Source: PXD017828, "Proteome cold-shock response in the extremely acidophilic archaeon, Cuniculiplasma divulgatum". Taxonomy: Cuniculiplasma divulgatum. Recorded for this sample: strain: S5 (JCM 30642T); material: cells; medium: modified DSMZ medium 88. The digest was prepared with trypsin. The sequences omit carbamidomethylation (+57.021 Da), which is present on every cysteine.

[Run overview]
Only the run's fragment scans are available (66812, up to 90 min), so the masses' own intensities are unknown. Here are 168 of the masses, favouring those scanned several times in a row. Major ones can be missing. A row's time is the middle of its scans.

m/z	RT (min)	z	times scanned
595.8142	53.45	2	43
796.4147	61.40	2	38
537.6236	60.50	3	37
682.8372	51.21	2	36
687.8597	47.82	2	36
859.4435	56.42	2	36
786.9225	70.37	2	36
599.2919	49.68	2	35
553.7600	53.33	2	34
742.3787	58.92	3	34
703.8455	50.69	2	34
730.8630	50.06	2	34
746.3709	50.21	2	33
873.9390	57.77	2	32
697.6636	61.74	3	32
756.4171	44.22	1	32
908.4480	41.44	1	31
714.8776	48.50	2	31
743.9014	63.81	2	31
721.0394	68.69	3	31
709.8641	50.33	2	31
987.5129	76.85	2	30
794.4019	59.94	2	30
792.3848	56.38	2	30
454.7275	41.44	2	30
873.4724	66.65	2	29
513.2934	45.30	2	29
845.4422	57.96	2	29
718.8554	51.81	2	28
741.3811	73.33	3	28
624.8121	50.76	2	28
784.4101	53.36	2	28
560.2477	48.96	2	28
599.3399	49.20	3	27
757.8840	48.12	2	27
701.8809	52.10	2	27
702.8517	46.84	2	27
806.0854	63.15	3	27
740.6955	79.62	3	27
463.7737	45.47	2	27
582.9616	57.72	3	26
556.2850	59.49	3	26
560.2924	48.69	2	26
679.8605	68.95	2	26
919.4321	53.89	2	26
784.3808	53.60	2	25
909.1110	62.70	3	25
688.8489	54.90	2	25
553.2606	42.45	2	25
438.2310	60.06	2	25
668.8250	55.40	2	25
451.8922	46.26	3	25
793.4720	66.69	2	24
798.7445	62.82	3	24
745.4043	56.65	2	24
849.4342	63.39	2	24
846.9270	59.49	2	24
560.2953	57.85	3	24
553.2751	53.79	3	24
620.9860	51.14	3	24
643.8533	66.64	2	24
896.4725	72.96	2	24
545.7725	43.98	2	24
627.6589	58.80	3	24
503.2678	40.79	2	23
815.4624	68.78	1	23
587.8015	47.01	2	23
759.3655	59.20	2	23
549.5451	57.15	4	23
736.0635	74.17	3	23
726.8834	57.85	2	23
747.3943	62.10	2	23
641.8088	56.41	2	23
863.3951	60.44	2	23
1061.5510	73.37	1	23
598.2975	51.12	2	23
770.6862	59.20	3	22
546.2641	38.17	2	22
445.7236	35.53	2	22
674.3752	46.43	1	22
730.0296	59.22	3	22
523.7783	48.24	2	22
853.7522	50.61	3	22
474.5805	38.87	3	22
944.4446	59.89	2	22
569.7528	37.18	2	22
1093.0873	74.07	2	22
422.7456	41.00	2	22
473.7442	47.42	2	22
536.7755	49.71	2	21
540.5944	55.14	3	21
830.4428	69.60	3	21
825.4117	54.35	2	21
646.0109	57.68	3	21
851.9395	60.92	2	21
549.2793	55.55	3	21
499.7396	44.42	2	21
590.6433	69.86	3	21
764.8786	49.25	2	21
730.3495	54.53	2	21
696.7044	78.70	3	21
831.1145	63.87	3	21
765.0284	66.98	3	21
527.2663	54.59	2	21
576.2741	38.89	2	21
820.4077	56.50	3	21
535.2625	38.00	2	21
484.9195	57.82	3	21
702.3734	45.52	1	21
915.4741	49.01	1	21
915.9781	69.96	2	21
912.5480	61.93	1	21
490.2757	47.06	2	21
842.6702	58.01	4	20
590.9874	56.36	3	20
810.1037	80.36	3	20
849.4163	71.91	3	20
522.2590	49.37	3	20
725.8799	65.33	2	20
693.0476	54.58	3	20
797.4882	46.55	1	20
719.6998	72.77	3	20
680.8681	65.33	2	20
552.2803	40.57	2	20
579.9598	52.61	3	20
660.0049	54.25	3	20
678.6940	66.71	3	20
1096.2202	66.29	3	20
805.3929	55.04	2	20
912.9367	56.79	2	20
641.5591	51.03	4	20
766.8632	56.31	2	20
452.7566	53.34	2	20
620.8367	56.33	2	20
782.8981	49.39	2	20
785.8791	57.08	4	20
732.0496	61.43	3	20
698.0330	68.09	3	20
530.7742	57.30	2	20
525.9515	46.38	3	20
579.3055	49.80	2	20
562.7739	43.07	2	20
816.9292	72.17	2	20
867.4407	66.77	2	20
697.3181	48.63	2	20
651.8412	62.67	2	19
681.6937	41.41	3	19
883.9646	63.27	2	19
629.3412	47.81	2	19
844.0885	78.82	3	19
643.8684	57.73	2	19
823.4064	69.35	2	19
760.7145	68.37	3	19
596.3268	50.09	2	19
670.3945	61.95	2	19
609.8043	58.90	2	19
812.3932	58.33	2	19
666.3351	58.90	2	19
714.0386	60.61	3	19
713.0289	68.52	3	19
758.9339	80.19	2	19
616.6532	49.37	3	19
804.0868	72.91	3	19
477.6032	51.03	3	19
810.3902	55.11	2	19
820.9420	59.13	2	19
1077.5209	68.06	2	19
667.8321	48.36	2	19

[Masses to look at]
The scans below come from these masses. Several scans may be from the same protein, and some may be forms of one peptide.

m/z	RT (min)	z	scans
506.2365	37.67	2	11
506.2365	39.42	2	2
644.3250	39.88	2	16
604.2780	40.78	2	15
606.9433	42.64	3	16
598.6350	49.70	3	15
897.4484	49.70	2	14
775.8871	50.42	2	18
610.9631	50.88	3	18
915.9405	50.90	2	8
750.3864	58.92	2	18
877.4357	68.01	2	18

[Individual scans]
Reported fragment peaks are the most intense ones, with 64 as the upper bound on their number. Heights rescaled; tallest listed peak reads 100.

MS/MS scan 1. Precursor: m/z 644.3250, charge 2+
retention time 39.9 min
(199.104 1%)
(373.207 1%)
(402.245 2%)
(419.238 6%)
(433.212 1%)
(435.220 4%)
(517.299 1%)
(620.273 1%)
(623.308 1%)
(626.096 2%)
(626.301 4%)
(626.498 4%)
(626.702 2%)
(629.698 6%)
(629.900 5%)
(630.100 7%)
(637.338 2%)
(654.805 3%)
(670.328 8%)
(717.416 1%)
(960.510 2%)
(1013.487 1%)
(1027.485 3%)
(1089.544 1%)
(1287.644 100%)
Annotation: y4 at 517.299, y6 at 717.416, y8 at 960.510, y9 at 1089.544, b2 at 199.104, b9 at 1013.487, precursor at 1287.644
Best candidate: TPENESIEIQK, 0.90

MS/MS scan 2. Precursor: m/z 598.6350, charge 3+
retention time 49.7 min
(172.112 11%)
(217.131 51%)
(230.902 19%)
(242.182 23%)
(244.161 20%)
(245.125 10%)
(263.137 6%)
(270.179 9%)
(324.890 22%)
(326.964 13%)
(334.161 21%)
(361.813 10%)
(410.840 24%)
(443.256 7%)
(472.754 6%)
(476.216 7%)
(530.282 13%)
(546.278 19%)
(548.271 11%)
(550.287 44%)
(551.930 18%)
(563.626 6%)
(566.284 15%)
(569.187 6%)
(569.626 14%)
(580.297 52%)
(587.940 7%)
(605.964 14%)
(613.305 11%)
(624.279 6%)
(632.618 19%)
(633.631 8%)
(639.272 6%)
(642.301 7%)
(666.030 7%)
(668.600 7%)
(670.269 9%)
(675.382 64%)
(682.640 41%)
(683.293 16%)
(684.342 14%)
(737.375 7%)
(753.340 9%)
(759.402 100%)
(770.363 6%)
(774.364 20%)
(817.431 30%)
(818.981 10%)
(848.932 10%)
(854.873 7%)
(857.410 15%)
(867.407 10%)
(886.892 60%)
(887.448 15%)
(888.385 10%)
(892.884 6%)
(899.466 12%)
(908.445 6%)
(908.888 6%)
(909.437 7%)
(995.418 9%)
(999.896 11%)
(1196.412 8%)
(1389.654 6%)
Annotation: y4 at 443.256, y7 at 774.364, y8 at 887.448, b10-H2O²⁺ at 566.284
Best candidate: DKNTVYSVIEDSPAQK, 0.60

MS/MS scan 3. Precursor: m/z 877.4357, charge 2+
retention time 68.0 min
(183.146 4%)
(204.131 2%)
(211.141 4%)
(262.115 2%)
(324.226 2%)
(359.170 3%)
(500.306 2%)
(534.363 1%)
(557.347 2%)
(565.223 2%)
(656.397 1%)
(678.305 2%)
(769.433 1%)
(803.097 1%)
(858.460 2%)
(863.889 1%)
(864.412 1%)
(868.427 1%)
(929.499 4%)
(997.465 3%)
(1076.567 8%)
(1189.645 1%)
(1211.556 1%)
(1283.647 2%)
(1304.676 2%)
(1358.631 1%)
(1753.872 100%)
Annotation: y2 at 204.131, y6 at 656.397, y8 at 858.460, y9 at 929.499, y10 at 1076.567, y11 at 1189.645, y12 at 1304.676, b5 at 565.223, b6 at 678.305, precursor-H2O²⁺ at 868.427, precursor at 1753.872
Best candidate: ATNYDIFADSPIEIGK, 0.90

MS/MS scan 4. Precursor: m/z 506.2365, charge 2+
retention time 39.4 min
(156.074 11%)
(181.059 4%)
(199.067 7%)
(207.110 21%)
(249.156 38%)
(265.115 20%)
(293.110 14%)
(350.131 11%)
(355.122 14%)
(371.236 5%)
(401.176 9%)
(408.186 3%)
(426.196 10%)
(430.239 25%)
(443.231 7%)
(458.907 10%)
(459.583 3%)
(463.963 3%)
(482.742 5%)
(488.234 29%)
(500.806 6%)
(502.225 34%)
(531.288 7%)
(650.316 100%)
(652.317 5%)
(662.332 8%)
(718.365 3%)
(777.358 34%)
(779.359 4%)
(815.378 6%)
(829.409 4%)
Annotation: y4 at 430.239, y5 at 531.288, y6 at 662.332, y7 at 777.358, b3 at 350.131, a2 at 207.110
Best candidate: AYDMTPGTR, 0.90

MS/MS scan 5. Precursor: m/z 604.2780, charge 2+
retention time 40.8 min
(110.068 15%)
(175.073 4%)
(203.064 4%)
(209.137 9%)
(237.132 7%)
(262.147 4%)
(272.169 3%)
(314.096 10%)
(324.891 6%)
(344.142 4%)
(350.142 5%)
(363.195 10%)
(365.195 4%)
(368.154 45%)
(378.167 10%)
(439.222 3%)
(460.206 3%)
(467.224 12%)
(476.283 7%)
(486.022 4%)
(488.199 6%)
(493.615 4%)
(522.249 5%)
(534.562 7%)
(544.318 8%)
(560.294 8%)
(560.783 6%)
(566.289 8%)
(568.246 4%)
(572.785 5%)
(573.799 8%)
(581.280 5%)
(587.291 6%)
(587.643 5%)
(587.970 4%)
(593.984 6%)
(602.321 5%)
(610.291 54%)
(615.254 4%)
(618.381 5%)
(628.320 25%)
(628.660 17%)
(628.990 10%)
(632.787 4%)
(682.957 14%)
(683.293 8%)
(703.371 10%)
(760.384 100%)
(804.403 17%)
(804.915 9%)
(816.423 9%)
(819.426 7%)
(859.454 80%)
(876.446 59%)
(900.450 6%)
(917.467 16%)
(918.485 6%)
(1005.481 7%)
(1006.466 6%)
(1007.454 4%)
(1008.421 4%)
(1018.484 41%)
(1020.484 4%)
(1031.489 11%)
Annotation: y2 at 262.147, y3 at 363.195, y4 at 476.283, y7 at 819.426, y8 at 876.446, y9 at 1005.481, b2 at 203.064, b5 at 488.199, b3-H2O at 314.096, a2 at 175.073, a5 at 460.206
Best candidate: DSEGVDEITSR, 0.90

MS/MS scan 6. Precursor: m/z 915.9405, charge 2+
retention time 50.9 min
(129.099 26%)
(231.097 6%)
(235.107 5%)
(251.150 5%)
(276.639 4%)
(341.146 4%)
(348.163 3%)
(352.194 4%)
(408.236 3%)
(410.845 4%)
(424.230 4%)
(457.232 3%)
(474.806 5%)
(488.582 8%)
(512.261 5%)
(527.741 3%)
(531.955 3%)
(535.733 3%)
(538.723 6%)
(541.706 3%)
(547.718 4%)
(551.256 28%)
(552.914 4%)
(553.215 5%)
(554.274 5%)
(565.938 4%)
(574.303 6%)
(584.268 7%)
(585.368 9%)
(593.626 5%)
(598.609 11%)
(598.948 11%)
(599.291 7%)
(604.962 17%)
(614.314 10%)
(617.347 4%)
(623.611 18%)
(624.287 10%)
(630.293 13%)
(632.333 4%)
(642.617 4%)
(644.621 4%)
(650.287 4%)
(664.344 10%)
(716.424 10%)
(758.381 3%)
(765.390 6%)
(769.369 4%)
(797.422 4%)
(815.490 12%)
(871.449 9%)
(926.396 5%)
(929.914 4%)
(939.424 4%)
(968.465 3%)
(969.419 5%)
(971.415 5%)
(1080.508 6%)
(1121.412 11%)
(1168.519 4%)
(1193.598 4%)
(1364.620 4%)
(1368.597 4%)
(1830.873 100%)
Annotation: y4 at 551.256, y5 at 664.344, y6 at 765.390, y9 at 1080.508, y10 at 1193.598, b12²⁺ at 584.268, precursor at 1830.873
Best candidate: GSGGLEHLNSNTIDFNR, 0.90

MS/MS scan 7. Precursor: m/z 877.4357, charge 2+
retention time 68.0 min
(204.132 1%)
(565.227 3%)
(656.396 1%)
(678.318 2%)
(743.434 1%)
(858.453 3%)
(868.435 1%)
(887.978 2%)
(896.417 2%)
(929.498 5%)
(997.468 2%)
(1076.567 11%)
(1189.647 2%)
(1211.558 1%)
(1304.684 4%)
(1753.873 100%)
Same precursor as scan 3 and at about the same time. Recurring here: that scan's b6, y2, y6, y8, y9, y10, y11 and y12.
Annotation: y2 at 204.132, y6 at 656.396, y7 at 743.434, y8 at 858.453, y9 at 929.498, y10 at 1076.567, y11 at 1189.647, y12 at 1304.684, b5 at 565.227, b6 at 678.318, b8 at 896.417, precursor-H2O²⁺ at 868.435, precursor at 1753.873
Best candidate: ATNYDIFADSPIEIGK, 0.99

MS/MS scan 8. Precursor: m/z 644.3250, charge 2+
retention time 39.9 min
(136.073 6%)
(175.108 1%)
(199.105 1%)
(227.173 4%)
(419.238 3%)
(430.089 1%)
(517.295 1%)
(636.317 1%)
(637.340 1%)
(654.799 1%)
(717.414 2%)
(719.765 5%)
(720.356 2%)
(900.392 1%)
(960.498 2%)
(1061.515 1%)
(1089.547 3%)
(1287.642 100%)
Same precursor as scan 1 and at about the same time. The peaks in common include that scan's b2, y4, y6, y8 and y9.
Annotation: y4 at 517.295, y6 at 717.414, y8 at 960.498, y9 at 1089.547, b2 at 199.105, b8 at 900.392, precursor at 1287.642
Best candidate: TPENESIEIQK, 0.90

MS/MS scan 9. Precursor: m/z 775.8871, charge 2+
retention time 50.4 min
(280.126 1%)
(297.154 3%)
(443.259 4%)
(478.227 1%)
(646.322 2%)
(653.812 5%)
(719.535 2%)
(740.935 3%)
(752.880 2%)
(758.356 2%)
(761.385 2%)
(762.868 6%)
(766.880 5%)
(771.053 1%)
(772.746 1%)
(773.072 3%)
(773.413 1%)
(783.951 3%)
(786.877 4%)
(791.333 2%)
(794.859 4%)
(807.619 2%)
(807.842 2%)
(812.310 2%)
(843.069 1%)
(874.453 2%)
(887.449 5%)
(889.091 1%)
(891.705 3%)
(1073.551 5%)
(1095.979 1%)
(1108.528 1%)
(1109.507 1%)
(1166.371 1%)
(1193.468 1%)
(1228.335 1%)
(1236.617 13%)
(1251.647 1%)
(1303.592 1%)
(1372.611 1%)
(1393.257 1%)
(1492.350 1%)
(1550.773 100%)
Annotation: y4 at 443.259, y8 at 887.449, y10 at 1073.551, y11 at 1236.617, b4 at 478.227, b10 at 1108.528, b3-H2O at 297.154, b6-H2O at 646.322, precursor-H2O²⁺ at 766.880, precursor at 1550.773
Best candidate: NTVYSVIEDSPAQK, 0.90

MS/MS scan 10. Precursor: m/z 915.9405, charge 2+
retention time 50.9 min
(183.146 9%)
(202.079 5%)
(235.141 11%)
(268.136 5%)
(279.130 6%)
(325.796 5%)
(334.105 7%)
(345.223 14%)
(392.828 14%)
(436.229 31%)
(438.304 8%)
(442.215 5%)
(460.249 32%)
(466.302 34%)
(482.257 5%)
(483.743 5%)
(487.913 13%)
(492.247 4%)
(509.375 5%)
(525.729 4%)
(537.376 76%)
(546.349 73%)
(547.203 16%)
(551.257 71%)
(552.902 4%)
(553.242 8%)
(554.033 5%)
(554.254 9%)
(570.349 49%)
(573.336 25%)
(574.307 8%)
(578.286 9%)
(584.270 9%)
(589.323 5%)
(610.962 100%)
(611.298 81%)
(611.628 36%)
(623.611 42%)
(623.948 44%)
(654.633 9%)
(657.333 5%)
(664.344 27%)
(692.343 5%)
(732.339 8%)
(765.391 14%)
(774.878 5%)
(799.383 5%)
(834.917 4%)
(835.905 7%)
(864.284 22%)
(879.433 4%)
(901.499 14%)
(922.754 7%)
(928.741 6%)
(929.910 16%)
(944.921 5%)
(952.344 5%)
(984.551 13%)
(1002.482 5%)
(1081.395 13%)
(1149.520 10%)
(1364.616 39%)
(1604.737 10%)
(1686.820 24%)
The same precursor as scan 6 and at about the same time. The peaks in common include scan 6's b12²⁺, y4, y5 and y6.
Annotation: y3 at 436.229, y4 at 551.257, y5 at 664.344, y6 at 765.391, y7 at 879.433, y8²⁺ at 483.743, y15 at 1686.820, b3 at 202.079, b12²⁺ at 584.270, y15-H2O²⁺ at 834.917, b12-H2O at 1149.520
Best candidate: GSGGLEHLNSNTIDFNR, 0.99

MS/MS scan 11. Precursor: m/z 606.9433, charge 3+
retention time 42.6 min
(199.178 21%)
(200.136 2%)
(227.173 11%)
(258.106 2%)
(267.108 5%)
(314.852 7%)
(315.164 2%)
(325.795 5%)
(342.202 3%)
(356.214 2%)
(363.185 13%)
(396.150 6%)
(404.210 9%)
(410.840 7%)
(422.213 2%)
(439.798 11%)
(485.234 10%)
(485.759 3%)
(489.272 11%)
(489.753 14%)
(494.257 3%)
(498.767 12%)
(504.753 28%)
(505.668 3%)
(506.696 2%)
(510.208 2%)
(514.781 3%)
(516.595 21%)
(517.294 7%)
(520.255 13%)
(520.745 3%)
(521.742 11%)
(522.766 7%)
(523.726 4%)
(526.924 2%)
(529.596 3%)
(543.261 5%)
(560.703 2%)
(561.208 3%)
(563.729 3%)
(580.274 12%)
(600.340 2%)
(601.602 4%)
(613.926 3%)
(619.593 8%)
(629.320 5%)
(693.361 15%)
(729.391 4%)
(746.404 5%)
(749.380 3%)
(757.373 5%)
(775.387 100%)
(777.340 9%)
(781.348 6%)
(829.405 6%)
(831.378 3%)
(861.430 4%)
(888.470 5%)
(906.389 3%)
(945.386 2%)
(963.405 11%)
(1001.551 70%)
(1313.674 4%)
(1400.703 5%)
Annotation: y3 at 363.185, y7 at 777.340, y8 at 906.389, y9 at 963.405, y10²⁺ at 563.729, b2 at 267.108, b3 at 396.150, b5 at 580.274, b6 at 693.361, b9²⁺ at 521.742, y9-H2O at 945.386
Best candidate: EHEIALYGEGNENTDK, 0.99

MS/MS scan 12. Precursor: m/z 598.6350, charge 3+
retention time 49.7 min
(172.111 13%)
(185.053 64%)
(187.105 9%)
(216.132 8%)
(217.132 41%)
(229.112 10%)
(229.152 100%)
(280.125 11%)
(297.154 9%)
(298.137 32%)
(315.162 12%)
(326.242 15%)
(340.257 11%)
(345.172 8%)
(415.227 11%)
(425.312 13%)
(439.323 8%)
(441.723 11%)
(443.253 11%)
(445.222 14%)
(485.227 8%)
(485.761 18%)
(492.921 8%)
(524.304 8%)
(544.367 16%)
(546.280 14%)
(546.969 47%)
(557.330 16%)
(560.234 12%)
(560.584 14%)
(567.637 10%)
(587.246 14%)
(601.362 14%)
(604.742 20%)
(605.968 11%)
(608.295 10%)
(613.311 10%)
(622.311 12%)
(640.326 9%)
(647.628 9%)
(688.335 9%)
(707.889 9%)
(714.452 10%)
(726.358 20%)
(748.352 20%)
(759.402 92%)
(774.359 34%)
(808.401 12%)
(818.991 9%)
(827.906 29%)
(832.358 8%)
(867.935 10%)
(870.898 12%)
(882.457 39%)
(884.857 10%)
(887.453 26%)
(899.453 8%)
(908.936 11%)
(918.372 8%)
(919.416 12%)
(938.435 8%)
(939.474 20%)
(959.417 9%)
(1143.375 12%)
Annotation: y4 at 443.253, y7 at 774.359, y8 at 887.453, b8-H2O²⁺ at 445.222, a2 at 216.132
Best candidate: DKNTVYSVIEDSPAQK, 0.60

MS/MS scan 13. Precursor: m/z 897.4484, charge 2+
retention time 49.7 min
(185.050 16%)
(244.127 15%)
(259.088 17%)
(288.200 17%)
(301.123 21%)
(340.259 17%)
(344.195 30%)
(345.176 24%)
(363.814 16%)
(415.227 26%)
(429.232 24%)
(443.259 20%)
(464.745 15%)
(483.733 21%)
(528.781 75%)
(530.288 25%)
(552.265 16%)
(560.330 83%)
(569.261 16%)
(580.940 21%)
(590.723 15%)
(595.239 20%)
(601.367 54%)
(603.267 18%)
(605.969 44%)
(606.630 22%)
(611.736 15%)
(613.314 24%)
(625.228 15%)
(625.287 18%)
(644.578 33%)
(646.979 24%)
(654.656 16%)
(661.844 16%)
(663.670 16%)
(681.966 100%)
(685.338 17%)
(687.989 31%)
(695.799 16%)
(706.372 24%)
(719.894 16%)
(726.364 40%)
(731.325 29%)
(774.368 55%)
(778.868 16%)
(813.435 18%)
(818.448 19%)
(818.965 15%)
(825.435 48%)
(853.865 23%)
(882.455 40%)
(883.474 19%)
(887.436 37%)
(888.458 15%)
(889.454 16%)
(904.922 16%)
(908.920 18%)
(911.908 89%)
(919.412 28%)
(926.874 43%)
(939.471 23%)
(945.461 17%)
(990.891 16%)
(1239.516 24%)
Annotation: y4 at 443.259, y5 at 530.288, y7 at 774.368, y8 at 887.436, b2 at 244.127
Best candidate: DKNTVYSVIEDSPAQK, 0.90

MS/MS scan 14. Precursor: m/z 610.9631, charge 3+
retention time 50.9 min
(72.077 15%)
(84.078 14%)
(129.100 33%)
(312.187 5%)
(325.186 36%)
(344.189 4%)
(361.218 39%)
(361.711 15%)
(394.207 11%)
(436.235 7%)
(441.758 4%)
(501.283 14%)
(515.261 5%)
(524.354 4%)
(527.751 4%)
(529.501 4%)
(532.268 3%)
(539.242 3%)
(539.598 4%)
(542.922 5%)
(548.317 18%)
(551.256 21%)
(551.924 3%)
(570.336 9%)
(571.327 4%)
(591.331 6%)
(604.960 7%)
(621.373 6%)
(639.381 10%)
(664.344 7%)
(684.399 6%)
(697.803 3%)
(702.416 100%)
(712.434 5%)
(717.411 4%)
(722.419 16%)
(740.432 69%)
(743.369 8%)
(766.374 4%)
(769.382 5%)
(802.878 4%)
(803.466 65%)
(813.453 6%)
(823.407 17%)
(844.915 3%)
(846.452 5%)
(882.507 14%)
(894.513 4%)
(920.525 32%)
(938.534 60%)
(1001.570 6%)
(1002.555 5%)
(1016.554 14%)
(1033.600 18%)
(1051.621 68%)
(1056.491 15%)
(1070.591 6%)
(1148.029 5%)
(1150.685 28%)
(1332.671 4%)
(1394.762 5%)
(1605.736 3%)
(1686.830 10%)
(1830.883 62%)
The same neutral mass as scan 10, in a different charge state and at about the same time. Shared peaks include scan 10's y3, y4, y5 and y15.
Annotation: y3 at 436.235, y4 at 551.256, y5 at 664.344, y15 at 1686.830, precursor-H2O³⁺ at 604.960, precursor at 1830.883
Best candidate: GSGGLEHLNSNTIDFNR, 0.90

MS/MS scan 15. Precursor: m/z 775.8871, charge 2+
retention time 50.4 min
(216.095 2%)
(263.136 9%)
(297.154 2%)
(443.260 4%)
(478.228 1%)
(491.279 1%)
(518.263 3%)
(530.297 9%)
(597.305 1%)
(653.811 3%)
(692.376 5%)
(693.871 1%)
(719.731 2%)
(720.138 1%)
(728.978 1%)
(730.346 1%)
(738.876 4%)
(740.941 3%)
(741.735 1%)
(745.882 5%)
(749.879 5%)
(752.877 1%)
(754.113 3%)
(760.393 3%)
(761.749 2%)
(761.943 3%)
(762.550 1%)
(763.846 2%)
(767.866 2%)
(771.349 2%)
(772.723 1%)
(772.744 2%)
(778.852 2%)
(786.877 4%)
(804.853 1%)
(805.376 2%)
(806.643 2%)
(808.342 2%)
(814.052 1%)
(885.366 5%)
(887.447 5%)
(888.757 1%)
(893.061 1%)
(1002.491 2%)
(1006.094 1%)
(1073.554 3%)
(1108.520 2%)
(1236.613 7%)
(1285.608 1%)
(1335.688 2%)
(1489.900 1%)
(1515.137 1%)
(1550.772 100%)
The same precursor as scan 9 and at about the same time. The peaks in common include scan 9's b4, b10, y4, y8, y10 and y11.
Annotation: y4 at 443.260, y5 at 530.297, y8 at 887.447, y10 at 1073.554, y11 at 1236.613, y12 at 1335.688, b2 at 216.095, b4 at 478.228, b10 at 1108.520, b3-H2O at 297.154, b7-NH3 at 760.393, precursor at 1550.772
Best candidate: NTVYSVIEDSPAQK, 0.90

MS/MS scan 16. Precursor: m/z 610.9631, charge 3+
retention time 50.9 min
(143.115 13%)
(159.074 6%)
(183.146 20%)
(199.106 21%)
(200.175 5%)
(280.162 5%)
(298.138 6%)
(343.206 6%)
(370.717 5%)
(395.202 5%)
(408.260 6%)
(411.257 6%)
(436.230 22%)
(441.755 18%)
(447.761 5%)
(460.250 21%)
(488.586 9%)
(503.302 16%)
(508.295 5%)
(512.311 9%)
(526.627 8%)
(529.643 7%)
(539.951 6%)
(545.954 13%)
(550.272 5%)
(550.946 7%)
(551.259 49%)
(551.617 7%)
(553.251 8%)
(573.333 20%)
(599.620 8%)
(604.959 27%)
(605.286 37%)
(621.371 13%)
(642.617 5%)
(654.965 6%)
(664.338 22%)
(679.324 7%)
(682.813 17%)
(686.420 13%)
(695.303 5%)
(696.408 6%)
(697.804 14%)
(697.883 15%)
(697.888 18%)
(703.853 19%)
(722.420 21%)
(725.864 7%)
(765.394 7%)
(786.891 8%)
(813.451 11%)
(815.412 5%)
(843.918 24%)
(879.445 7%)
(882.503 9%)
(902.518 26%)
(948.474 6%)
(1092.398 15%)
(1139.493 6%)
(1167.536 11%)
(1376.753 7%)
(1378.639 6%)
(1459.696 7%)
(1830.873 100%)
The same precursor as scan 14 and at about the same time. The peaks in common include that scan's y3, y4 and y5.
Annotation: y3 at 436.230, y4 at 551.259, y5 at 664.338, y6 at 765.394, y7 at 879.445, y12 at 1459.696, y13²⁺ at 786.891, y14²⁺ at 815.412, y15²⁺ at 843.918, b12 at 1167.536, b14-NH3 at 1378.639, precursor-H2O³⁺ at 604.959, precursor-NH3³⁺ at 605.286, precursor at 1830.873
Best candidate: GSGGLEHLNSNTIDFNR, 0.99

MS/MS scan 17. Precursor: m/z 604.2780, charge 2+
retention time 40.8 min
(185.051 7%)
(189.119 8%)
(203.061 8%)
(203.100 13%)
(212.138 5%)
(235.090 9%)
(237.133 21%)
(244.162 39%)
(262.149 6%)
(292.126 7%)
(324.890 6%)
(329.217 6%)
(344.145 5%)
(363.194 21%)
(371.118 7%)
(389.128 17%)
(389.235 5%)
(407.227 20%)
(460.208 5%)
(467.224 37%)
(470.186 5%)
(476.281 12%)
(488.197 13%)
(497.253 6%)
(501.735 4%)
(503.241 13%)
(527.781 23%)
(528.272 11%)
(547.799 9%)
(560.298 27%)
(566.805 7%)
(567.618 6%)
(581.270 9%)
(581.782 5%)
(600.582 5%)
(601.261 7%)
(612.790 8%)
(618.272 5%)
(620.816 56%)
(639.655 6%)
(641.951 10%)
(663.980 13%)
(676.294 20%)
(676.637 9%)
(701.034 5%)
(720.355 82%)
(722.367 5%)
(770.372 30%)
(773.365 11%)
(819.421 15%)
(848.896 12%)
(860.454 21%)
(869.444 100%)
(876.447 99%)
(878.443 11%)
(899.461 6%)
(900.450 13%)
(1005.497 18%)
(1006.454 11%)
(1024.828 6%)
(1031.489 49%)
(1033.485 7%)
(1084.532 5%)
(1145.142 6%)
The same precursor as scan 5 and at about the same time. The peaks in common include scan 5's b5, y2, y3, y4, y7, y8 and y9.
Annotation: y2 at 262.149, y3 at 363.194, y4 at 476.281, y6 at 720.355, y7 at 819.421, y8 at 876.447, y9 at 1005.497, y9²⁺ at 503.241, b4 at 389.128, b5 at 488.197, b4-H2O at 371.118, b5-H2O at 470.186, internal-VDE at 344.145
Best candidate: DSEGVDEITSR, 0.99

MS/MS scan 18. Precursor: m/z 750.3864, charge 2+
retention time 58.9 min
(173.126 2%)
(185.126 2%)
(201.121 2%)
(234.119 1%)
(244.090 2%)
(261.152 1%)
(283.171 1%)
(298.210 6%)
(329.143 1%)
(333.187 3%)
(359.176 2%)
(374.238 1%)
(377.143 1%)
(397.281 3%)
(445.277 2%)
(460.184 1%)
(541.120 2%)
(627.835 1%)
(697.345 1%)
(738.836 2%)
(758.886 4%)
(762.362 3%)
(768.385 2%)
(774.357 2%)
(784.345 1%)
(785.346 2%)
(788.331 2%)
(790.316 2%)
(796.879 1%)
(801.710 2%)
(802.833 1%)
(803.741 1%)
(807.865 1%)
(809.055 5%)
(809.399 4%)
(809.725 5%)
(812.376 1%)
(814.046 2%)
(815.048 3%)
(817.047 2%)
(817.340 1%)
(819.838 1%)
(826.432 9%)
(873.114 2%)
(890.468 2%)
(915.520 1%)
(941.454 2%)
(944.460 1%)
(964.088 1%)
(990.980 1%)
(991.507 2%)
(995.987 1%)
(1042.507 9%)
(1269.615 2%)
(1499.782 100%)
Annotation: y2 at 261.152, y3 at 374.238, y4 at 445.277, y8 at 915.520, b4 at 359.176, y11-H2O²⁺ at 627.835, precursor at 1499.782
Best candidate: AGVMPEDEILAINK, 0.90

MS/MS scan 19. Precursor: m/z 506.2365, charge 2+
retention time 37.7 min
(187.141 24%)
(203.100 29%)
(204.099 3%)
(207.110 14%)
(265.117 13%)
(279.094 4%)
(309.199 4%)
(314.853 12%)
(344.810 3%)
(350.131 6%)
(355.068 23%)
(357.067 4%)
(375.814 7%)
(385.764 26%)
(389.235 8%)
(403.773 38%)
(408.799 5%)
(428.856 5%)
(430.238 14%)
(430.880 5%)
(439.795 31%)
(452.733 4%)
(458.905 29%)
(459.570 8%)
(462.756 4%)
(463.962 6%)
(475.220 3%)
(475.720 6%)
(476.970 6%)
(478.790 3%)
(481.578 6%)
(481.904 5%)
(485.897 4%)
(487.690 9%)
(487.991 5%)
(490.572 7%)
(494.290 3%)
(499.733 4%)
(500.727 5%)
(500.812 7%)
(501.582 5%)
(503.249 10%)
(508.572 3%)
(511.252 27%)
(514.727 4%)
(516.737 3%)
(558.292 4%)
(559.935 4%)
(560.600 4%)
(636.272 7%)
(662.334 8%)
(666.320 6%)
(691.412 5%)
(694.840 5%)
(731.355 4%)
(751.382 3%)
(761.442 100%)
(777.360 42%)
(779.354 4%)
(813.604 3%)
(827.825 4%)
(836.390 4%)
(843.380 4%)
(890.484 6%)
Same precursor as scan 4, but 2 min earlier. Shared peaks include that scan's b3, y4, y6 and y7.
Annotation: y4 at 430.238, y6 at 662.334, y7 at 777.360, b3 at 350.131, a2 at 207.110
Best candidate: AYDMTPGTR, 0.90

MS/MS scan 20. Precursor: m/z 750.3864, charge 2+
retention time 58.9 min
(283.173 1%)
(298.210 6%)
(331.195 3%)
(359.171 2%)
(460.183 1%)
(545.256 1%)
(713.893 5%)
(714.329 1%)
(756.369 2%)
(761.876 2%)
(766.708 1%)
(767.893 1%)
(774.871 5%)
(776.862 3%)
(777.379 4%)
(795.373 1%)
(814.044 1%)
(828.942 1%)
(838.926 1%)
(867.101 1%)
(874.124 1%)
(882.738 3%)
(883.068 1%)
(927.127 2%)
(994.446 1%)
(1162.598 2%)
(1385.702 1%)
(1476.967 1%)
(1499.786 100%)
Annotation: b4 at 359.171, precursor at 1499.786
Best candidate: AGVMPEDEILAINK, 0.60

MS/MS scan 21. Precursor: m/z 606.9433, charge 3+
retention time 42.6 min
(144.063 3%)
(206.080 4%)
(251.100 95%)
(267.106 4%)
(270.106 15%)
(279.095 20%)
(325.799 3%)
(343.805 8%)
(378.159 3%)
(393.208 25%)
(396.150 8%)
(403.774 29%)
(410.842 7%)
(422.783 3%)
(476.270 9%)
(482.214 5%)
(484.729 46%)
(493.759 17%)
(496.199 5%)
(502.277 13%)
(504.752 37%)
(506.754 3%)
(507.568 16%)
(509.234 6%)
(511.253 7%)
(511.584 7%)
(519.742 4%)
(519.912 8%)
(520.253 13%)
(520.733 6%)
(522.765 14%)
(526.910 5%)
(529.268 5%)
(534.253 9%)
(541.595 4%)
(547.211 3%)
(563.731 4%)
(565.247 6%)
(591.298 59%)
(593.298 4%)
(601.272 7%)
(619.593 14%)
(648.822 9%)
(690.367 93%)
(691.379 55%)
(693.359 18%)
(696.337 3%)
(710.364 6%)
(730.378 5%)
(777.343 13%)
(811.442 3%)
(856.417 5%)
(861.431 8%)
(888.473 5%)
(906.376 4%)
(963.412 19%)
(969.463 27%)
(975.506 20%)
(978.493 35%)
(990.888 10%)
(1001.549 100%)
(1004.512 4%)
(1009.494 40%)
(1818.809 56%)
The same precursor as scan 11 and at about the same time. Shared peaks include that scan's b2, b3, b6, y7, y8, y9 and y10²⁺.
Annotation: y7 at 777.343, y8 at 906.376, y9 at 963.412, y10²⁺ at 563.731, b2 at 267.106, b3 at 396.150, b4 at 509.234, b6 at 693.359, b7 at 856.417, precursor-NH3³⁺ at 601.272, precursor at 1818.809
Best candidate: EHEIALYGEGNENTDK, 0.90

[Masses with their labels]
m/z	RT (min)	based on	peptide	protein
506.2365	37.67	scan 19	AYDMTPGTR	Aminopeptidase specific for acidic amino acids (A0A1N5T150)
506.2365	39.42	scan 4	AYDMTPGTR	Aminopeptidase specific for acidic amino acids (A0A1N5T150)
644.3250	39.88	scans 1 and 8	TPENESIEIQK	Aminopeptidase specific for acidic amino acids (A0A1N5T150)
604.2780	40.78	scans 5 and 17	DSEGVDEITSR	Aminopeptidase specific for acidic amino acids (A0A1N5T150)
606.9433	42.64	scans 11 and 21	EHEIALYGEGNENTDK	Aminopeptidase specific for acidic amino acids (A0A1N5T150)
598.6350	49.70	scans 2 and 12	DKNTVYSVIEDSPAQK (uncertain)	Aminopeptidase specific for acidic amino acids (A0A1N5T150), if the peptide is right
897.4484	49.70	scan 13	DKNTVYSVIEDSPAQK	Aminopeptidase specific for acidic amino acids (A0A1N5T150)
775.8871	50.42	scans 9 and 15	NTVYSVIEDSPAQK	Aminopeptidase specific for acidic amino acids (A0A1N5T150)
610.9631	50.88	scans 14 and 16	GSGGLEHLNSNTIDFNR	Aminopeptidase specific for acidic amino acids (A0A1N5T150)
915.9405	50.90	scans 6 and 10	GSGGLEHLNSNTIDFNR	Aminopeptidase specific for acidic amino acids (A0A1N5T150)
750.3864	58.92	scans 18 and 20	AGVMPEDEILAINK	Aminopeptidase specific for acidic amino acids (A0A1N5T150)
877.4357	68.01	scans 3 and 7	ATNYDIFADSPIEIGK	Aminopeptidase specific for acidic amino acids (A0A1N5T150)

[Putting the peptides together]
- Scans 1, 3, 4, 5, 6, 7, 8, 9, 10, 11, 13, 14, 15, 16, 17, 18, 19 and 21: 9 peptides of Aminopeptidase specific for acidic amino acids (CPM_0400, A0A1N5T150). These scans cover residues 59-69, 153-168, 180-195, 229-245, 329-337, 478-507 and 568-578 of its 586 residues. Scans 2, 12 and 20 may belong here too.